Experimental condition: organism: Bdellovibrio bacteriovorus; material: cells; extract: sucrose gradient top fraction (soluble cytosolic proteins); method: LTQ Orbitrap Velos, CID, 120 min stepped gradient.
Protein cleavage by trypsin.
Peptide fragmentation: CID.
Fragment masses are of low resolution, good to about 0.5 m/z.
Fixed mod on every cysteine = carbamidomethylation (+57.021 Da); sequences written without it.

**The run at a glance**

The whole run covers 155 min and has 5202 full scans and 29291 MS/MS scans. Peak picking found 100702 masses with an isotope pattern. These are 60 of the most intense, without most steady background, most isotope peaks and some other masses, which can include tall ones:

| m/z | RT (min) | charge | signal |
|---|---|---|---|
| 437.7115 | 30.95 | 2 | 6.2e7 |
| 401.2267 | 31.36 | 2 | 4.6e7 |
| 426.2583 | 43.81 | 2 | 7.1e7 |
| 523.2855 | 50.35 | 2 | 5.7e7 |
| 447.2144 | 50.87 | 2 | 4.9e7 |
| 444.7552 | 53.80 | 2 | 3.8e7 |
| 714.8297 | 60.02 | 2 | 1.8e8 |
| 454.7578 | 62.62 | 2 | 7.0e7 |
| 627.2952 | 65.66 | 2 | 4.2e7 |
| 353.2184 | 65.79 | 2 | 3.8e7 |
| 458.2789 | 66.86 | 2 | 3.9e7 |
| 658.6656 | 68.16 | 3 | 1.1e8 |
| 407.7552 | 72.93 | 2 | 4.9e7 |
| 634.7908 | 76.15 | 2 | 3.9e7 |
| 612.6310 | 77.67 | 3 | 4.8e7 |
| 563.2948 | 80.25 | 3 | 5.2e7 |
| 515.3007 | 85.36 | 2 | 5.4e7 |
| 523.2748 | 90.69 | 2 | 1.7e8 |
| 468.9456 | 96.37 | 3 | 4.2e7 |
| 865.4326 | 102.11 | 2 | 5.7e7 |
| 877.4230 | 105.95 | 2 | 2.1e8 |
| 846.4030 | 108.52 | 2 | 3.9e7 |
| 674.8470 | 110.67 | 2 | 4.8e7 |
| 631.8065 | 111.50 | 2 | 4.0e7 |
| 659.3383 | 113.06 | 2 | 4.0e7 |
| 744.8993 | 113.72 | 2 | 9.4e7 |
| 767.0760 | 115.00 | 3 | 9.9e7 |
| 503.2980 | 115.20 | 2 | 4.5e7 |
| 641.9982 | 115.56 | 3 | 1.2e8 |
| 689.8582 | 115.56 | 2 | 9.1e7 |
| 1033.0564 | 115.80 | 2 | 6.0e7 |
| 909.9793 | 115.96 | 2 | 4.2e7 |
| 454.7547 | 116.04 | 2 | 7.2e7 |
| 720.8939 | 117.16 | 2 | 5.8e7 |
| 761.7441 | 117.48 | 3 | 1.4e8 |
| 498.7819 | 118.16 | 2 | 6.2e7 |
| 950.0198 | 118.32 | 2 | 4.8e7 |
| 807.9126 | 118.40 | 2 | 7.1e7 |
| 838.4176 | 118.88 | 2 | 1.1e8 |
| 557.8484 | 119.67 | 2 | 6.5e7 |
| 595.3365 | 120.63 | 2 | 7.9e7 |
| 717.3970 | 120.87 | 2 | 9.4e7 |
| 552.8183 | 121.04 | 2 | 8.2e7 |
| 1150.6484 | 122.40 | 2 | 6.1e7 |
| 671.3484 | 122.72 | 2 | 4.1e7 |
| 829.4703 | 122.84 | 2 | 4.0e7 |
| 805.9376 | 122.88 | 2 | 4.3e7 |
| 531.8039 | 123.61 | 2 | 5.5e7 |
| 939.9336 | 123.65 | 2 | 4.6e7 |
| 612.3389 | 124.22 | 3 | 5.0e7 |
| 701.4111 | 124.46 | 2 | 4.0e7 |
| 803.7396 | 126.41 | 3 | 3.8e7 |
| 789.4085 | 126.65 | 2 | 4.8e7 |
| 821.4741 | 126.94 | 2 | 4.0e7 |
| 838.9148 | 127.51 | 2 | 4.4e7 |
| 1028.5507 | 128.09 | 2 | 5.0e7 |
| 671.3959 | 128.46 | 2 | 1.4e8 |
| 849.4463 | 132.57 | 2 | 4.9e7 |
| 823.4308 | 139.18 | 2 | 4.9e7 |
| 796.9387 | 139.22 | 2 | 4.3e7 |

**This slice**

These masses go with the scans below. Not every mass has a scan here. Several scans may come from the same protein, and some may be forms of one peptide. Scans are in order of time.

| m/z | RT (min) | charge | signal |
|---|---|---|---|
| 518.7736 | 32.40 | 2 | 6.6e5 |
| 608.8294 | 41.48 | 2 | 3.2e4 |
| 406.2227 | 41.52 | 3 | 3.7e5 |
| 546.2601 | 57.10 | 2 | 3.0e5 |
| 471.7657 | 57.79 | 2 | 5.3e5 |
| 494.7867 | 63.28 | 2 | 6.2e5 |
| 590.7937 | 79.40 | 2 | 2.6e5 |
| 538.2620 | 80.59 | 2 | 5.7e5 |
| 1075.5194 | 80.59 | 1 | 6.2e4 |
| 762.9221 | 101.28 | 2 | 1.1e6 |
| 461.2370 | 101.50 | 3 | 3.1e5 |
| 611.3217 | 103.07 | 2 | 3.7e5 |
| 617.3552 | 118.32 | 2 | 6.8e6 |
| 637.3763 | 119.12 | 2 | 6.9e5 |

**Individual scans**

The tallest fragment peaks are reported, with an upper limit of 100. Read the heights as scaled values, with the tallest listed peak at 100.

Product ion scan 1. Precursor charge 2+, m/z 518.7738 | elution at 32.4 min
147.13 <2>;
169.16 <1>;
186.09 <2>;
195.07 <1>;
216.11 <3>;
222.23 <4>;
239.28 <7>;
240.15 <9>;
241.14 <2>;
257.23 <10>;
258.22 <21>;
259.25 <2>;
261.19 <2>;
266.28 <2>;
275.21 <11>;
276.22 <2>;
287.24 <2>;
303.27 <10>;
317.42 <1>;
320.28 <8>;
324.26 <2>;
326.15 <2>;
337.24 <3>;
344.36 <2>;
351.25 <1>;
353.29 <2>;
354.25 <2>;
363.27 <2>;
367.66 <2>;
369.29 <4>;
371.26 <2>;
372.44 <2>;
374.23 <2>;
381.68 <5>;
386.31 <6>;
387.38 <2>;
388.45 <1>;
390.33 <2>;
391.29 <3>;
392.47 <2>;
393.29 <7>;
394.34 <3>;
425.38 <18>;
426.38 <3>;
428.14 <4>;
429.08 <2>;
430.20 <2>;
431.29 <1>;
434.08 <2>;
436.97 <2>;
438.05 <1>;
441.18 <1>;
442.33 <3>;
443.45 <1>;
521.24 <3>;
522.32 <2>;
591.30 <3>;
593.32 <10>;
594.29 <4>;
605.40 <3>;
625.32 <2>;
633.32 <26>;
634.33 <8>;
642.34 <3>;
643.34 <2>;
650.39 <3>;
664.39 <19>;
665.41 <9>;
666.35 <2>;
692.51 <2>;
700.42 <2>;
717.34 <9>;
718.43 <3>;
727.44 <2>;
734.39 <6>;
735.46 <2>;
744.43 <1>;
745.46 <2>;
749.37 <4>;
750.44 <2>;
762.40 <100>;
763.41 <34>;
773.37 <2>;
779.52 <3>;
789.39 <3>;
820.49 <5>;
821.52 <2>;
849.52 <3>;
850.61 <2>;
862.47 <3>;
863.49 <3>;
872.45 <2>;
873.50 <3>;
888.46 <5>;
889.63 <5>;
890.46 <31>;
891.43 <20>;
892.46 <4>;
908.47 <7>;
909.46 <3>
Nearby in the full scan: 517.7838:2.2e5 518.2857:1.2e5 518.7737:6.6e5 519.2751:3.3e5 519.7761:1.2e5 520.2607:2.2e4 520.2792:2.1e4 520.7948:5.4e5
Matches:
1) YRAELEQK (good)
Protein: histidine kinase (cheA, Q6MKI4)
Peak annotations:
m/z 257.23: y2-H2O
m/z 258.22: y2-NH3
m/z 275.21: y2
m/z 303.27: b2-NH3
m/z 320.28: b2
m/z 363.27: a3
m/z 386.31: y3-H2O
m/z 387.38: y3-H2O+i
m/z 391.29: b3
m/z 605.40: a5
m/z 633.32: b5
m/z 634.33: b5+i
m/z 717.34: y6
m/z 718.43: y6+i
m/z 734.39: a6
m/z 745.46: b6-NH3
m/z 762.40: b6
m/z 763.41: b6+i
m/z 862.47: a7
m/z 890.46: b7
m/z 891.43: b7+i

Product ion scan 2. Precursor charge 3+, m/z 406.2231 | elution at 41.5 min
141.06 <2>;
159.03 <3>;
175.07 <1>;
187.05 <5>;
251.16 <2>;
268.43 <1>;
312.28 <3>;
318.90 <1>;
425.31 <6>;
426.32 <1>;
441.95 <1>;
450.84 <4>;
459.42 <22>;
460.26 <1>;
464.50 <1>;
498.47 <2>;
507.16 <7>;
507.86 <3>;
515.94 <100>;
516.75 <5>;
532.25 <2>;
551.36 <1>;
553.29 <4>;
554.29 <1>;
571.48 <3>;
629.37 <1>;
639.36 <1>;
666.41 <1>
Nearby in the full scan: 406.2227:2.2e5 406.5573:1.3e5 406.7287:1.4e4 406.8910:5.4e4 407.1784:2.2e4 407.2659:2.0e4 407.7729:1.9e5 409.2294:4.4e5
Matches:
1) GELNHIQIHR (firm)
Protein: Probable acyl-CoA dehydrogenase (Bd2924, Q6MJ59)
Peak annotations:
m/z 159.03: a2
m/z 187.05: b2
m/z 312.28: y2
m/z 425.31: y3
m/z 426.32: y3+i
m/z 459.42: y7^2
m/z 515.94: y8^2
m/z 553.29: y4
m/z 554.29: y4+i
m/z 571.48: y9-H2O^2
m/z 666.41: y5

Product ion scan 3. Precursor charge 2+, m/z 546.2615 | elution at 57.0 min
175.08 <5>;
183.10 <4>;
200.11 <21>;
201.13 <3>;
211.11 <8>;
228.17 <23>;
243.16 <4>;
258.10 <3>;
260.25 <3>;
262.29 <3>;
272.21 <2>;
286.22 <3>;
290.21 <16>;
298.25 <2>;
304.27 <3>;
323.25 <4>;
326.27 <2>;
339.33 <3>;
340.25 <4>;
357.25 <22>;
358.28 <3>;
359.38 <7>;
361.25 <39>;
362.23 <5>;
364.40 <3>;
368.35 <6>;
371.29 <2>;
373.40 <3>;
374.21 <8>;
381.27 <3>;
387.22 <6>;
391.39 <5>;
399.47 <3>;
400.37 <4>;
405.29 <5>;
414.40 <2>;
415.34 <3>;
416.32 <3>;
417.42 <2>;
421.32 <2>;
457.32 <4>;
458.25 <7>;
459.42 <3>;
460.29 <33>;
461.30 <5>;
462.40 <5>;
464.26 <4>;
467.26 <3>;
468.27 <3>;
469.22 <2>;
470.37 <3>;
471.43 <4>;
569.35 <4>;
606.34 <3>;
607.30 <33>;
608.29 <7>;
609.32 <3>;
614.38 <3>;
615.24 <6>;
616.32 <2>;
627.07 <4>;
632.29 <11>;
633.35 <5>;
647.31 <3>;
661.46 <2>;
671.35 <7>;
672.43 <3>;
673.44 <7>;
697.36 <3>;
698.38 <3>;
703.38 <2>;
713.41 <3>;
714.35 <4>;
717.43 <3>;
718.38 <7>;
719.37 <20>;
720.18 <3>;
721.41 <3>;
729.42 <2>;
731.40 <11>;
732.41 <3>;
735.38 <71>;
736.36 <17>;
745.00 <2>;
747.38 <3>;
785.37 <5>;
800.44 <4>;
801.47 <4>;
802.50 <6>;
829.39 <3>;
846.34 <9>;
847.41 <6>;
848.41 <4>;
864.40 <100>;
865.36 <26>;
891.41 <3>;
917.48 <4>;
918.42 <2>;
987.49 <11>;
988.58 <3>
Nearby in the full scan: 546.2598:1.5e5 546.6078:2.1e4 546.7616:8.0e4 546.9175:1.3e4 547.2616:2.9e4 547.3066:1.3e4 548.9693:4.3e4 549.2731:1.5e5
Matches:
1) NLEQM(ox)VADR (firm)
Protein: histidine kinase (cheA, Q6MKI4)
Peak annotations:
m/z 175.08: y1
m/z 200.11: a2
m/z 211.11: b2-NH3
m/z 228.17: b2
m/z 272.21: y2-H2O
m/z 290.21: y2
m/z 340.25: b3-NH3
m/z 357.25: b3
m/z 358.28: b3+i
m/z 361.25: y3
m/z 362.23: y3+i
m/z 460.29: y4
m/z 461.30: y4+i
m/z 467.26: b4-H2O
m/z 468.27: b4-NH3
m/z 607.30: y5
m/z 608.29: y5+i
m/z 614.38: b5-H2O
m/z 615.24: b5-NH3
m/z 616.32: b5-NH3+i
m/z 632.29: b5
m/z 633.35: b5+i
m/z 713.41: b6-H2O
m/z 714.35: b6-NH3
m/z 718.38: y6-NH3
m/z 731.40: b6
m/z 732.41: b6+i
m/z 735.38: y6
m/z 736.36: y6+i
m/z 785.37: b7-NH3
m/z 802.50: b7
m/z 846.34: y7-H2O
m/z 864.40: y7
m/z 865.36: y7+i
m/z 917.48: b8
m/z 918.42: b8+i

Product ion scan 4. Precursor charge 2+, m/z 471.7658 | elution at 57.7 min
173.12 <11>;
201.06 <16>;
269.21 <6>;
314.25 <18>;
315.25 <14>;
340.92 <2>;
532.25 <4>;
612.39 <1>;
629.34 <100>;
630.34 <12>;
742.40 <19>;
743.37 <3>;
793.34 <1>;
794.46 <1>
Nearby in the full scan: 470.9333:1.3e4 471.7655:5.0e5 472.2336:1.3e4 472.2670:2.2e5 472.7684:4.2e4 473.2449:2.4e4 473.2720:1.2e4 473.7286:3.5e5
Matches:
1) SLLPADAQK (good)
Protein: Probable acyl-CoA dehydrogenase (Bd2924, Q6MJ59)
Peak annotations:
m/z 173.12: a2
m/z 201.06: b2
m/z 314.25: b3
m/z 532.25: y5
m/z 629.34: y6
m/z 630.34: y6+i
m/z 742.40: y7
m/z 743.37: y7+i

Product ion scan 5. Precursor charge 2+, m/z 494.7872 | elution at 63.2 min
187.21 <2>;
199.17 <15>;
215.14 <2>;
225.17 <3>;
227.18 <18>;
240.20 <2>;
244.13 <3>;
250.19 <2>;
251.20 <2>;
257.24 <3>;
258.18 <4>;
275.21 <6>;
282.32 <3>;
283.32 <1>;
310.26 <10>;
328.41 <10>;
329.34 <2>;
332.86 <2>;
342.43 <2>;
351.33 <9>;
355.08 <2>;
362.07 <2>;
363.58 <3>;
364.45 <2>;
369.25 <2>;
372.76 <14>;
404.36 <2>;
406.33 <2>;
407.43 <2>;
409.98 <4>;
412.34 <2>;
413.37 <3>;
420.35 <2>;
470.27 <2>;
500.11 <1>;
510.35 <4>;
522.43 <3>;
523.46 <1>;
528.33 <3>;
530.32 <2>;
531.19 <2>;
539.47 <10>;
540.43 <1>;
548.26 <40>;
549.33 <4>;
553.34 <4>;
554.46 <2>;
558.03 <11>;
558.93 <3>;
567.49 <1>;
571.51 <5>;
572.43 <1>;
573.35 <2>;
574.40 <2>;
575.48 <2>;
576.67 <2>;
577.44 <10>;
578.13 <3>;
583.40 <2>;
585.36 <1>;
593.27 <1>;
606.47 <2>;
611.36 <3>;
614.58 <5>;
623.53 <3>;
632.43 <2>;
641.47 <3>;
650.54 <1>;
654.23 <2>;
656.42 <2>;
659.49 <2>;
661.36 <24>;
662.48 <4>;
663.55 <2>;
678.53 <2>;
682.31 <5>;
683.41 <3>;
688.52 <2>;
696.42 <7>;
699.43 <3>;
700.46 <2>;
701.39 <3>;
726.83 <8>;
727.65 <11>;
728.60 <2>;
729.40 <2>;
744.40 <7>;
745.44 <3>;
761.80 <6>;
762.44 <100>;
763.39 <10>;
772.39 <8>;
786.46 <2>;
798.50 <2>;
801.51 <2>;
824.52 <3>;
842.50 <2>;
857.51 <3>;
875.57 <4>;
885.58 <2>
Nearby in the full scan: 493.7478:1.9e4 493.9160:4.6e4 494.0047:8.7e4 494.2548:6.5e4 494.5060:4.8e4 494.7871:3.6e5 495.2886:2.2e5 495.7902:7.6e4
Matches:
1) LLTLSGEQK (firm)
Protein: Probable acyl-CoA dehydrogenase (Bd2924, Q6MJ59)
Peak annotations:
m/z 199.17: a2
m/z 227.18: b2
m/z 258.18: y2-NH3
m/z 275.21: y2
m/z 310.26: b3-H2O
m/z 328.41: b3
m/z 372.76: y7-H2O^2
m/z 404.36: y3
m/z 413.37: a4
m/z 510.35: b5-H2O
m/z 528.33: b5
m/z 530.32: y5-H2O
m/z 548.26: y5
m/z 549.33: y5+i
m/z 661.36: y6
m/z 662.48: y6+i
m/z 696.42: b7-H2O
m/z 744.40: y7-H2O
m/z 762.44: y7
m/z 763.39: y7+i
m/z 824.52: b8-H2O
m/z 842.50: b8
m/z 857.51: y8-H2O
m/z 875.57: y8

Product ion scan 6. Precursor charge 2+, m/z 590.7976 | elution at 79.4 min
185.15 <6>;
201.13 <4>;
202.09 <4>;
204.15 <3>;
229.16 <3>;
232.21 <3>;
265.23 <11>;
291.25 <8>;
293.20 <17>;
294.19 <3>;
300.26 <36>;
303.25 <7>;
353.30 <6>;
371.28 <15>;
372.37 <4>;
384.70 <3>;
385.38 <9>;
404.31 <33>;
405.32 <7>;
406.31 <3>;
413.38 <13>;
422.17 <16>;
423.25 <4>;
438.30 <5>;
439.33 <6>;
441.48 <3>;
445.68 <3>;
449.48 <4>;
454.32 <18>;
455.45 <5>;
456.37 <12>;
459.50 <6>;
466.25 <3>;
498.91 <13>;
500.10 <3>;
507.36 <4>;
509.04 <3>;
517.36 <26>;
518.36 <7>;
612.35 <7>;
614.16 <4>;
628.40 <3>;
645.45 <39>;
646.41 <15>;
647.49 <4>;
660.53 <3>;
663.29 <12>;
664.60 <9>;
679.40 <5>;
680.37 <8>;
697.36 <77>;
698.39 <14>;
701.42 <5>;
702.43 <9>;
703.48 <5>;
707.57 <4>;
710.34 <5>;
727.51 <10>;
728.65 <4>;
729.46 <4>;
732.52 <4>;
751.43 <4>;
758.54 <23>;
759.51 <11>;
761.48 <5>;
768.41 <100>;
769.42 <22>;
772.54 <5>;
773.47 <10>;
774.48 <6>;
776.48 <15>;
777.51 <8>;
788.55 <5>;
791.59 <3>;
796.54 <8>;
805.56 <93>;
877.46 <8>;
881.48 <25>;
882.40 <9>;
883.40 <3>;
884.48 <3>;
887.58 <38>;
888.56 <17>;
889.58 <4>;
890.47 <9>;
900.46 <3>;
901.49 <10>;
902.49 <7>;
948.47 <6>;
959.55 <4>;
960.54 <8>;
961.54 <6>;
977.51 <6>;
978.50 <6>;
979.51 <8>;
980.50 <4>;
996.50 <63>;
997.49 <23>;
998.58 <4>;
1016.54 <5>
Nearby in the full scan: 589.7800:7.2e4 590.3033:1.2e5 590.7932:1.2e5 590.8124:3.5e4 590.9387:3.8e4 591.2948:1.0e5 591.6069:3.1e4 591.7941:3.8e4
Matches:
1) ALDLAQDYSGK (firm)
Protein: Probable acyl-CoA dehydrogenase (Bd2924, Q6MJ59)
Peak annotations:
m/z 185.15: b2
m/z 204.15: y2
m/z 291.25: y3
m/z 300.26: b3
m/z 413.38: b4
m/z 454.32: y4
m/z 455.45: y4+i
m/z 456.37: a5
m/z 466.25: b5-H2O
m/z 498.91: y9^2
m/z 612.35: b6
m/z 679.40: y6-H2O
m/z 680.37: y6-NH3
m/z 697.36: y6
m/z 698.39: y6+i
m/z 710.34: b7-NH3
m/z 727.51: b7
m/z 728.65: b7+i
m/z 768.41: y7
m/z 769.42: y7+i
m/z 881.48: y8
m/z 882.40: y8+i
m/z 890.47: b8
m/z 959.55: b9-H2O
m/z 960.54: b9-NH3
m/z 961.54: b9-NH3+i
m/z 977.51: b9
m/z 978.50: y9-H2O
m/z 979.51: y9-NH3
m/z 980.50: y9-NH3+i
m/z 996.50: y9
m/z 997.49: y9+i
m/z 1016.54: b10-H2O

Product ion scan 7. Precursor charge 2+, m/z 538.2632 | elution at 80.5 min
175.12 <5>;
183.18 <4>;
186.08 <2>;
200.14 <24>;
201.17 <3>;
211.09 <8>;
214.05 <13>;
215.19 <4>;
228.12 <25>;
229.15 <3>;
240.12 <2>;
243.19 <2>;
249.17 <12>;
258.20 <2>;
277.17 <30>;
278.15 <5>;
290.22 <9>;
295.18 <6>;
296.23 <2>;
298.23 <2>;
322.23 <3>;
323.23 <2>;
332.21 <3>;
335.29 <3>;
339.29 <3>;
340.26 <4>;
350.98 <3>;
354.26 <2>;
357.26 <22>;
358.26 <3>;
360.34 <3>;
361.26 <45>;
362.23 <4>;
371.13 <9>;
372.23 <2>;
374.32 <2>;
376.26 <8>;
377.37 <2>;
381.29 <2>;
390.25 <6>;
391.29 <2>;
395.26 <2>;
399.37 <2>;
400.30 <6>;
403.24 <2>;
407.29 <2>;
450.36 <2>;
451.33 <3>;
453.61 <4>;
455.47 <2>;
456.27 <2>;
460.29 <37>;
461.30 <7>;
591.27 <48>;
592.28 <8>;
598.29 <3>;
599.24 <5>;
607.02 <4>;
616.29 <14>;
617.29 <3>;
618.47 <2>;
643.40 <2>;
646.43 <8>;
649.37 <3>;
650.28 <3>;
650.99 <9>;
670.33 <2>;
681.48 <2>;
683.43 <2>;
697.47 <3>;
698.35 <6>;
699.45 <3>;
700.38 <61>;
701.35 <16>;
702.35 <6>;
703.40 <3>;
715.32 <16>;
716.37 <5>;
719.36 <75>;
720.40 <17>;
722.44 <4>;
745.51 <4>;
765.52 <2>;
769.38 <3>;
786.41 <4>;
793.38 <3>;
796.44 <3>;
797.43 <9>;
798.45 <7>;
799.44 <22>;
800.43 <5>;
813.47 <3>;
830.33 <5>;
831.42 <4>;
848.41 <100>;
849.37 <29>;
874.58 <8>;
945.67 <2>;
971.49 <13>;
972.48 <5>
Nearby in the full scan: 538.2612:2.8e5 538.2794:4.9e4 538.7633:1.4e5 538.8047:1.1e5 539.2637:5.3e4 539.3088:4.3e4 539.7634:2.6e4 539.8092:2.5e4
Against scan 3, the neutral mass is about 16.00 Da lighter. Shared peaks include that scan's b2, b3, y1, y2, y3 and y4. Moved by the same mass: scan 3's b5 to 616.29, b6 to 715.32, b7 to 786.41, y5 to 591.27, y6 to 719.36.
Matches:
1) NLEQMVADR (firm)
Protein: histidine kinase (cheA, Q6MKI4)
Peak annotations:
m/z 175.12: y1
m/z 200.14: a2
m/z 211.09: b2-NH3
m/z 228.12: b2
m/z 290.22: y2
m/z 340.26: b3-NH3
m/z 357.26: b3
m/z 358.26: b3+i
m/z 361.26: y3
m/z 362.23: y3+i
m/z 460.29: y4
m/z 461.30: y4+i
m/z 591.27: y5
m/z 592.28: y5+i
m/z 598.29: b5-H2O
m/z 599.24: b5-NH3
m/z 616.29: b5
m/z 617.29: b5+i
m/z 698.35: b6-NH3
m/z 699.45: b6-NH3+i
m/z 715.32: b6
m/z 716.37: b6+i
m/z 719.36: y6
m/z 720.40: y6+i
m/z 769.38: b7-NH3
m/z 786.41: b7
m/z 848.41: y7
m/z 849.37: y7+i

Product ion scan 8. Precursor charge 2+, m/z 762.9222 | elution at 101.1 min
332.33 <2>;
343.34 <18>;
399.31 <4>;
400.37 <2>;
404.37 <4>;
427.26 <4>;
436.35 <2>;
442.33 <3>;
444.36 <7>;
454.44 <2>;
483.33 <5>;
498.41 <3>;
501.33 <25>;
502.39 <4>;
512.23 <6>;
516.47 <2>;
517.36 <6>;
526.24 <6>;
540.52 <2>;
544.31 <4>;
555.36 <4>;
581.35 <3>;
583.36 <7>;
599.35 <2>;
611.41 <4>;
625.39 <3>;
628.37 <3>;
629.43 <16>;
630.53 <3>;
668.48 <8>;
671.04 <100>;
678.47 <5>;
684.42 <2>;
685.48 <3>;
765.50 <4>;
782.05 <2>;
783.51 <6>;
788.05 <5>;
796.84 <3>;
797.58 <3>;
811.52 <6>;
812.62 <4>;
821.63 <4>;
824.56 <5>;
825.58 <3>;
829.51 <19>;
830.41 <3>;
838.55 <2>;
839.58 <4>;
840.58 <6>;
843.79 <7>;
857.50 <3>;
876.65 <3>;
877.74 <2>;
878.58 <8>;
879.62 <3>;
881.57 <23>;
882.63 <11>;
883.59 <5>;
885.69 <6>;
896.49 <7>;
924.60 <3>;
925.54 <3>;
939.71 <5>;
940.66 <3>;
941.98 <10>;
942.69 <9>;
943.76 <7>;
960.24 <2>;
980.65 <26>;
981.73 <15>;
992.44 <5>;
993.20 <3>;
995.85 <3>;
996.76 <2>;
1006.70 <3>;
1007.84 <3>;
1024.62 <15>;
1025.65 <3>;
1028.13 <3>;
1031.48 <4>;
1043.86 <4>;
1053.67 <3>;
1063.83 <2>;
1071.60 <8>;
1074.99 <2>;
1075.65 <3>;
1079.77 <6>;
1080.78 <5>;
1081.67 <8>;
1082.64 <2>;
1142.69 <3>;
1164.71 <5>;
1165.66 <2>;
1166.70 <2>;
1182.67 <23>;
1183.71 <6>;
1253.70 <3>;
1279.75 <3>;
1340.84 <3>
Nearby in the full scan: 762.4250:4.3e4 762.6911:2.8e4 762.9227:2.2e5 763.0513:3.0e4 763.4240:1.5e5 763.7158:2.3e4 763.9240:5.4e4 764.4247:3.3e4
Matches:
1) ALPTAELSLQGTPAR (firm)
Protein: Probable acyl-CoA dehydrogenase (Bd2924, Q6MJ59)
Peak annotations:
m/z 343.34: y3
m/z 427.26: y4-NH3
m/z 436.35: b5-H2O
m/z 444.36: y4
m/z 483.33: y5-H2O
m/z 501.33: y5
m/z 502.39: y5+i
m/z 555.36: a6
m/z 583.36: b6
m/z 611.41: y6-H2O
m/z 629.43: y6
m/z 630.53: y6+i
m/z 671.04: y13^2
m/z 678.47: b7-H2O
m/z 765.50: b8-H2O
m/z 783.51: b8
m/z 811.52: y8-H2O
m/z 812.62: y8-H2O+i
m/z 829.51: y8
m/z 830.41: y8+i
m/z 878.58: b9-H2O
m/z 879.62: b9-H2O+i
m/z 896.49: b9
m/z 924.60: y9-H2O
m/z 942.69: y9
m/z 943.76: y9+i
m/z 1006.70: b10-H2O
m/z 1007.84: b10-H2O+i
m/z 1024.62: b10
m/z 1025.65: b10+i
m/z 1071.60: y10
m/z 1081.67: b11
m/z 1082.64: b11+i
m/z 1142.69: y11
m/z 1164.71: b12-H2O
m/z 1182.67: b12
m/z 1183.71: b12+i
m/z 1279.75: b13
m/z 1340.84: y13

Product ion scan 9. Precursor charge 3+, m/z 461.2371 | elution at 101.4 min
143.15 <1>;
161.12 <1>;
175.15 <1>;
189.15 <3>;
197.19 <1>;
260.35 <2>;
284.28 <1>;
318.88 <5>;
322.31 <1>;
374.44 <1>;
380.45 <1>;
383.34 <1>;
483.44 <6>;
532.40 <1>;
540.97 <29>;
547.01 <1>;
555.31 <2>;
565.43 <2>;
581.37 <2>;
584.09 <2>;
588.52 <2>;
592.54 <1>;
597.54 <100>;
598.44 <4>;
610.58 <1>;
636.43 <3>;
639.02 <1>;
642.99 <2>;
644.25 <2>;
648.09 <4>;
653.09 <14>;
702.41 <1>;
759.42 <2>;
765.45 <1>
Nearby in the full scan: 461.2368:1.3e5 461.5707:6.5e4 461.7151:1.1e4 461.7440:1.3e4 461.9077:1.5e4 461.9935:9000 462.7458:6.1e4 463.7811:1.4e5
Matches:
1) STLDSLEADFRK (firm)
Protein: Probable acyl-CoA dehydrogenase (Bd2924, Q6MJ59)
Peak annotations:
m/z 189.15: b2
m/z 318.88: y5^2
m/z 483.44: y8^2
m/z 540.97: y9^2
m/z 597.54: y10^2
m/z 636.43: y5
m/z 648.09: y11^2

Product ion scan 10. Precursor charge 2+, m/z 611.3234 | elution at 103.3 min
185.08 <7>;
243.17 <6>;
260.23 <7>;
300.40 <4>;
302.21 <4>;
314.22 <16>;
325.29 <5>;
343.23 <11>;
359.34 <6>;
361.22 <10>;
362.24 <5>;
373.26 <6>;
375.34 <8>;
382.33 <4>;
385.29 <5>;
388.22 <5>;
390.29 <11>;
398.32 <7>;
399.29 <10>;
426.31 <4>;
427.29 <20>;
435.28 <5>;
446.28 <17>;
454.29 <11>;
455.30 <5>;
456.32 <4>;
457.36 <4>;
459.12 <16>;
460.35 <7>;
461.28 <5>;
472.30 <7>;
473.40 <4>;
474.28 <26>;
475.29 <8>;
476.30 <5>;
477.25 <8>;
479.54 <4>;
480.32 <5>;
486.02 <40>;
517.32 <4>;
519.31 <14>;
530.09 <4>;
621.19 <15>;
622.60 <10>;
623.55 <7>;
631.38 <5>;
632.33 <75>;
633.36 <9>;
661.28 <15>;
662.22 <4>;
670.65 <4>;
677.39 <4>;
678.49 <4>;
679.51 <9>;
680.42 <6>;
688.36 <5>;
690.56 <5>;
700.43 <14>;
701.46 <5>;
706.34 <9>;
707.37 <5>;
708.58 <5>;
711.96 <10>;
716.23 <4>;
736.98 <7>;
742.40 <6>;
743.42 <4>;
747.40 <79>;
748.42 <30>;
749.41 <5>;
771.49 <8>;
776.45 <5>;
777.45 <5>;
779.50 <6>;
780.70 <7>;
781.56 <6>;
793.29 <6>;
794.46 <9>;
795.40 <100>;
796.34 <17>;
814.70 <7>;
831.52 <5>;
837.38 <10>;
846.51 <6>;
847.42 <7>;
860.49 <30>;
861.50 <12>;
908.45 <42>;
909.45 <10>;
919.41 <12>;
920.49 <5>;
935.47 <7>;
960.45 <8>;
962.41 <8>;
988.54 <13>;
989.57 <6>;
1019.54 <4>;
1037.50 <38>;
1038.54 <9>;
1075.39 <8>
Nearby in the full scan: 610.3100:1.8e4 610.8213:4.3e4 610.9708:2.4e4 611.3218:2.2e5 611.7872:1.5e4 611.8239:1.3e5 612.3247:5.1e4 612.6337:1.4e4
Matches:
1) ALELYADADLK (firm)
Protein: Probable acyl-CoA dehydrogenase (Bd2924, Q6MJ59)
Peak annotations:
m/z 185.08: b2
m/z 243.17: y2-NH3
m/z 260.23: y2
m/z 314.22: b3
m/z 375.34: y3
m/z 399.29: a4
m/z 427.29: b4
m/z 446.28: y4
m/z 519.31: y9^2
m/z 632.33: y6
m/z 633.36: y6+i
m/z 661.28: b6
m/z 662.22: b6+i
m/z 776.45: b7
m/z 777.45: y7-H2O
m/z 795.40: y7
m/z 796.34: y7+i
m/z 847.42: b8
m/z 908.45: y8
m/z 909.45: y8+i
m/z 962.41: b9
m/z 1019.54: y9-H2O
m/z 1037.50: y9
m/z 1038.54: y9+i

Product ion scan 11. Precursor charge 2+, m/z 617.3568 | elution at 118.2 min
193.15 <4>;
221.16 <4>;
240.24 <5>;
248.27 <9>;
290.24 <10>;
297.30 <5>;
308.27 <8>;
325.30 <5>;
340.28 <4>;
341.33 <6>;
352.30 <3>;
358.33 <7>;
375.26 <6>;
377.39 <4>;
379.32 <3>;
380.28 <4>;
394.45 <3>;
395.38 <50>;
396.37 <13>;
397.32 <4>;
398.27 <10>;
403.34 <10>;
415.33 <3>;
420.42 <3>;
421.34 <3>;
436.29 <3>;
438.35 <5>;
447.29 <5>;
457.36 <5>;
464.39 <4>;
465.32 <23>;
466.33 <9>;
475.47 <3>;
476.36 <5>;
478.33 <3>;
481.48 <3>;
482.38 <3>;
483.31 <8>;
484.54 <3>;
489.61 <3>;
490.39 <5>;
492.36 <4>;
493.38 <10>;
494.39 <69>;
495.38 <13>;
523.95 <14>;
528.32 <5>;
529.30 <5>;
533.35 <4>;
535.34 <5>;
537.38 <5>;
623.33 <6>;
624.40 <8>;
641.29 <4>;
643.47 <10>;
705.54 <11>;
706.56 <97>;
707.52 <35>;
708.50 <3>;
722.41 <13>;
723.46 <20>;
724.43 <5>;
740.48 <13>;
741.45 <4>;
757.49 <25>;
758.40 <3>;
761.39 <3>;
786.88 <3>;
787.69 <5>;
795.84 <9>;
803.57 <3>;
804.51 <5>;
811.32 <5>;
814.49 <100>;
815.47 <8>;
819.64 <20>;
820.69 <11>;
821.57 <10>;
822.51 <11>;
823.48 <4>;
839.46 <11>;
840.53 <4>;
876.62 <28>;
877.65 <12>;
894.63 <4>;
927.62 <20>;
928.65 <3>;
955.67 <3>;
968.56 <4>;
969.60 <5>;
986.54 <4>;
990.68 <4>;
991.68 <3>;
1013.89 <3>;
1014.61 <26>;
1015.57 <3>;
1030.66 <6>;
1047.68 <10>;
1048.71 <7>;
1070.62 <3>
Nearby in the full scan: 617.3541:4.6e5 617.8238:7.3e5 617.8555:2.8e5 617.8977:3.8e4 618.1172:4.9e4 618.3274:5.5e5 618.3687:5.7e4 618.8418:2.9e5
Matches: unassigned

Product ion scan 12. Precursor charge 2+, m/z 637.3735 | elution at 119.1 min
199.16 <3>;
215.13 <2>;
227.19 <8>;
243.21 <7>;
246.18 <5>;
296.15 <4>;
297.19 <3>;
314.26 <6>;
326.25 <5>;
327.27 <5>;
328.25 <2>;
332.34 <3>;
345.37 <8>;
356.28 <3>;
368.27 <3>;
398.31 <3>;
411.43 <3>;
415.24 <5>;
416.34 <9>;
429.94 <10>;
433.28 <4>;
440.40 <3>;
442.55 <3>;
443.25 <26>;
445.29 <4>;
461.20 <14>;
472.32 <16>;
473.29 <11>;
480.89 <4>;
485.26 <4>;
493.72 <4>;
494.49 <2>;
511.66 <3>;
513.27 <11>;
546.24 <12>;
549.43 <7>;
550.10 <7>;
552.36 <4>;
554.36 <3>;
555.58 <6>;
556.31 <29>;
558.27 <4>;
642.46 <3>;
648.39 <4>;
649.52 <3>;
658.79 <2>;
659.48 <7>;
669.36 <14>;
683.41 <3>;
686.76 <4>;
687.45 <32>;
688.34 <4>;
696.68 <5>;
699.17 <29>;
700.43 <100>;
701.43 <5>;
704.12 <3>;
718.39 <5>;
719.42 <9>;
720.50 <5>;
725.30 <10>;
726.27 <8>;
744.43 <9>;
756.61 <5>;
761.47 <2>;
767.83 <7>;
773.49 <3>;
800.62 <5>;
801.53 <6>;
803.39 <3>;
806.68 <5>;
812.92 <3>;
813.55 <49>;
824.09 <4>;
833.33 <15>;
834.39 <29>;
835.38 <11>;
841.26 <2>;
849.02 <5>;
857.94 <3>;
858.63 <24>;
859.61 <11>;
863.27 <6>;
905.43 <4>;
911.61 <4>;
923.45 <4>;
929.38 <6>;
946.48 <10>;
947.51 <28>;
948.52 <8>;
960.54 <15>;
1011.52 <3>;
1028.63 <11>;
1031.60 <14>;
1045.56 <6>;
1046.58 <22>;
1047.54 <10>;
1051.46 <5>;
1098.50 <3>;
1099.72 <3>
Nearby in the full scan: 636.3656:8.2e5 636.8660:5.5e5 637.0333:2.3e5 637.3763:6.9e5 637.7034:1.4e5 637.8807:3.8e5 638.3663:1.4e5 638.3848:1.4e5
Matches:
1) EIAFLIGNAVAR (good)
Protein: Probable acyl-CoA dehydrogenase (Bd2924, Q6MJ59)
Peak annotations:
m/z 215.13: a2
m/z 243.21: b2
m/z 246.18: y2
m/z 296.15: b3-H2O
m/z 314.26: b3
m/z 327.27: y3-H2O
m/z 345.37: y3
m/z 398.31: y4-H2O
m/z 416.34: y4
m/z 433.28: a4
m/z 443.25: b4-H2O
m/z 461.20: b4
m/z 513.27: y5-NH3
m/z 556.31: b5-H2O
m/z 659.48: a6
m/z 669.36: b6-H2O
m/z 683.41: y7-NH3
m/z 687.45: b6
m/z 688.34: b6+i
m/z 700.43: y7
m/z 701.43: y7+i
m/z 744.43: b7
m/z 813.55: y8
m/z 858.63: b8
m/z 859.61: b8+i
m/z 911.61: b9-H2O
m/z 960.54: y9
m/z 1028.63: b10
m/z 1031.60: y10
m/z 1099.72: b11

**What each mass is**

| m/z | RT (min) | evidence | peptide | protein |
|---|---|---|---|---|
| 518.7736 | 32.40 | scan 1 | YRAELEQK | cheA |
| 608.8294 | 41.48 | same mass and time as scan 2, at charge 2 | GELNHIQIHR | Probable acyl-CoA dehydrogenase (Q6MJ59) |
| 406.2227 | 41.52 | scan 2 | GELNHIQIHR | Probable acyl-CoA dehydrogenase (Q6MJ59) |
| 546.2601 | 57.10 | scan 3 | NLEQM(ox)VADR | cheA |
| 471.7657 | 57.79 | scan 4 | SLLPADAQK | Probable acyl-CoA dehydrogenase (Q6MJ59) |
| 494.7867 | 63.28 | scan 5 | LLTLSGEQK | Probable acyl-CoA dehydrogenase (Q6MJ59) |
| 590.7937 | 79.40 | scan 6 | ALDLAQDYSGK | Probable acyl-CoA dehydrogenase (Q6MJ59) |
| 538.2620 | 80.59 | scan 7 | NLEQMVADR | cheA |
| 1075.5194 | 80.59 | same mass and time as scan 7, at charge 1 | NLEQMVADR | cheA |
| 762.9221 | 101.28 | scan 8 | ALPTAELSLQGTPAR | Probable acyl-CoA dehydrogenase (Q6MJ59) |
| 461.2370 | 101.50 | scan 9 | STLDSLEADFRK | Probable acyl-CoA dehydrogenase (Q6MJ59) |
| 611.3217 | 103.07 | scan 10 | ALELYADADLK | Probable acyl-CoA dehydrogenase (Q6MJ59) |
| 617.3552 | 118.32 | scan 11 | unknown | - |
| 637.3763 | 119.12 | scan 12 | EIAFLIGNAVAR | Probable acyl-CoA dehydrogenase (Q6MJ59) |

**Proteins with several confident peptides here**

- Scans 1, 3 and 7: 2 peptides of histidine kinase (cheA, Q6MKI4). These scans cover residues 121-128 and 148-156 of its 649 residues.
- Scans 2, 4, 5, 6, 8, 9, 10 and 12: 8 peptides of Probable acyl-CoA dehydrogenase (Bd2924, Q6MJ59). These scans cover residues 27-35, 141-151, 247-256, 265-279, 313-323, 339-350, 472-480 and 486-497 of its 505 residues.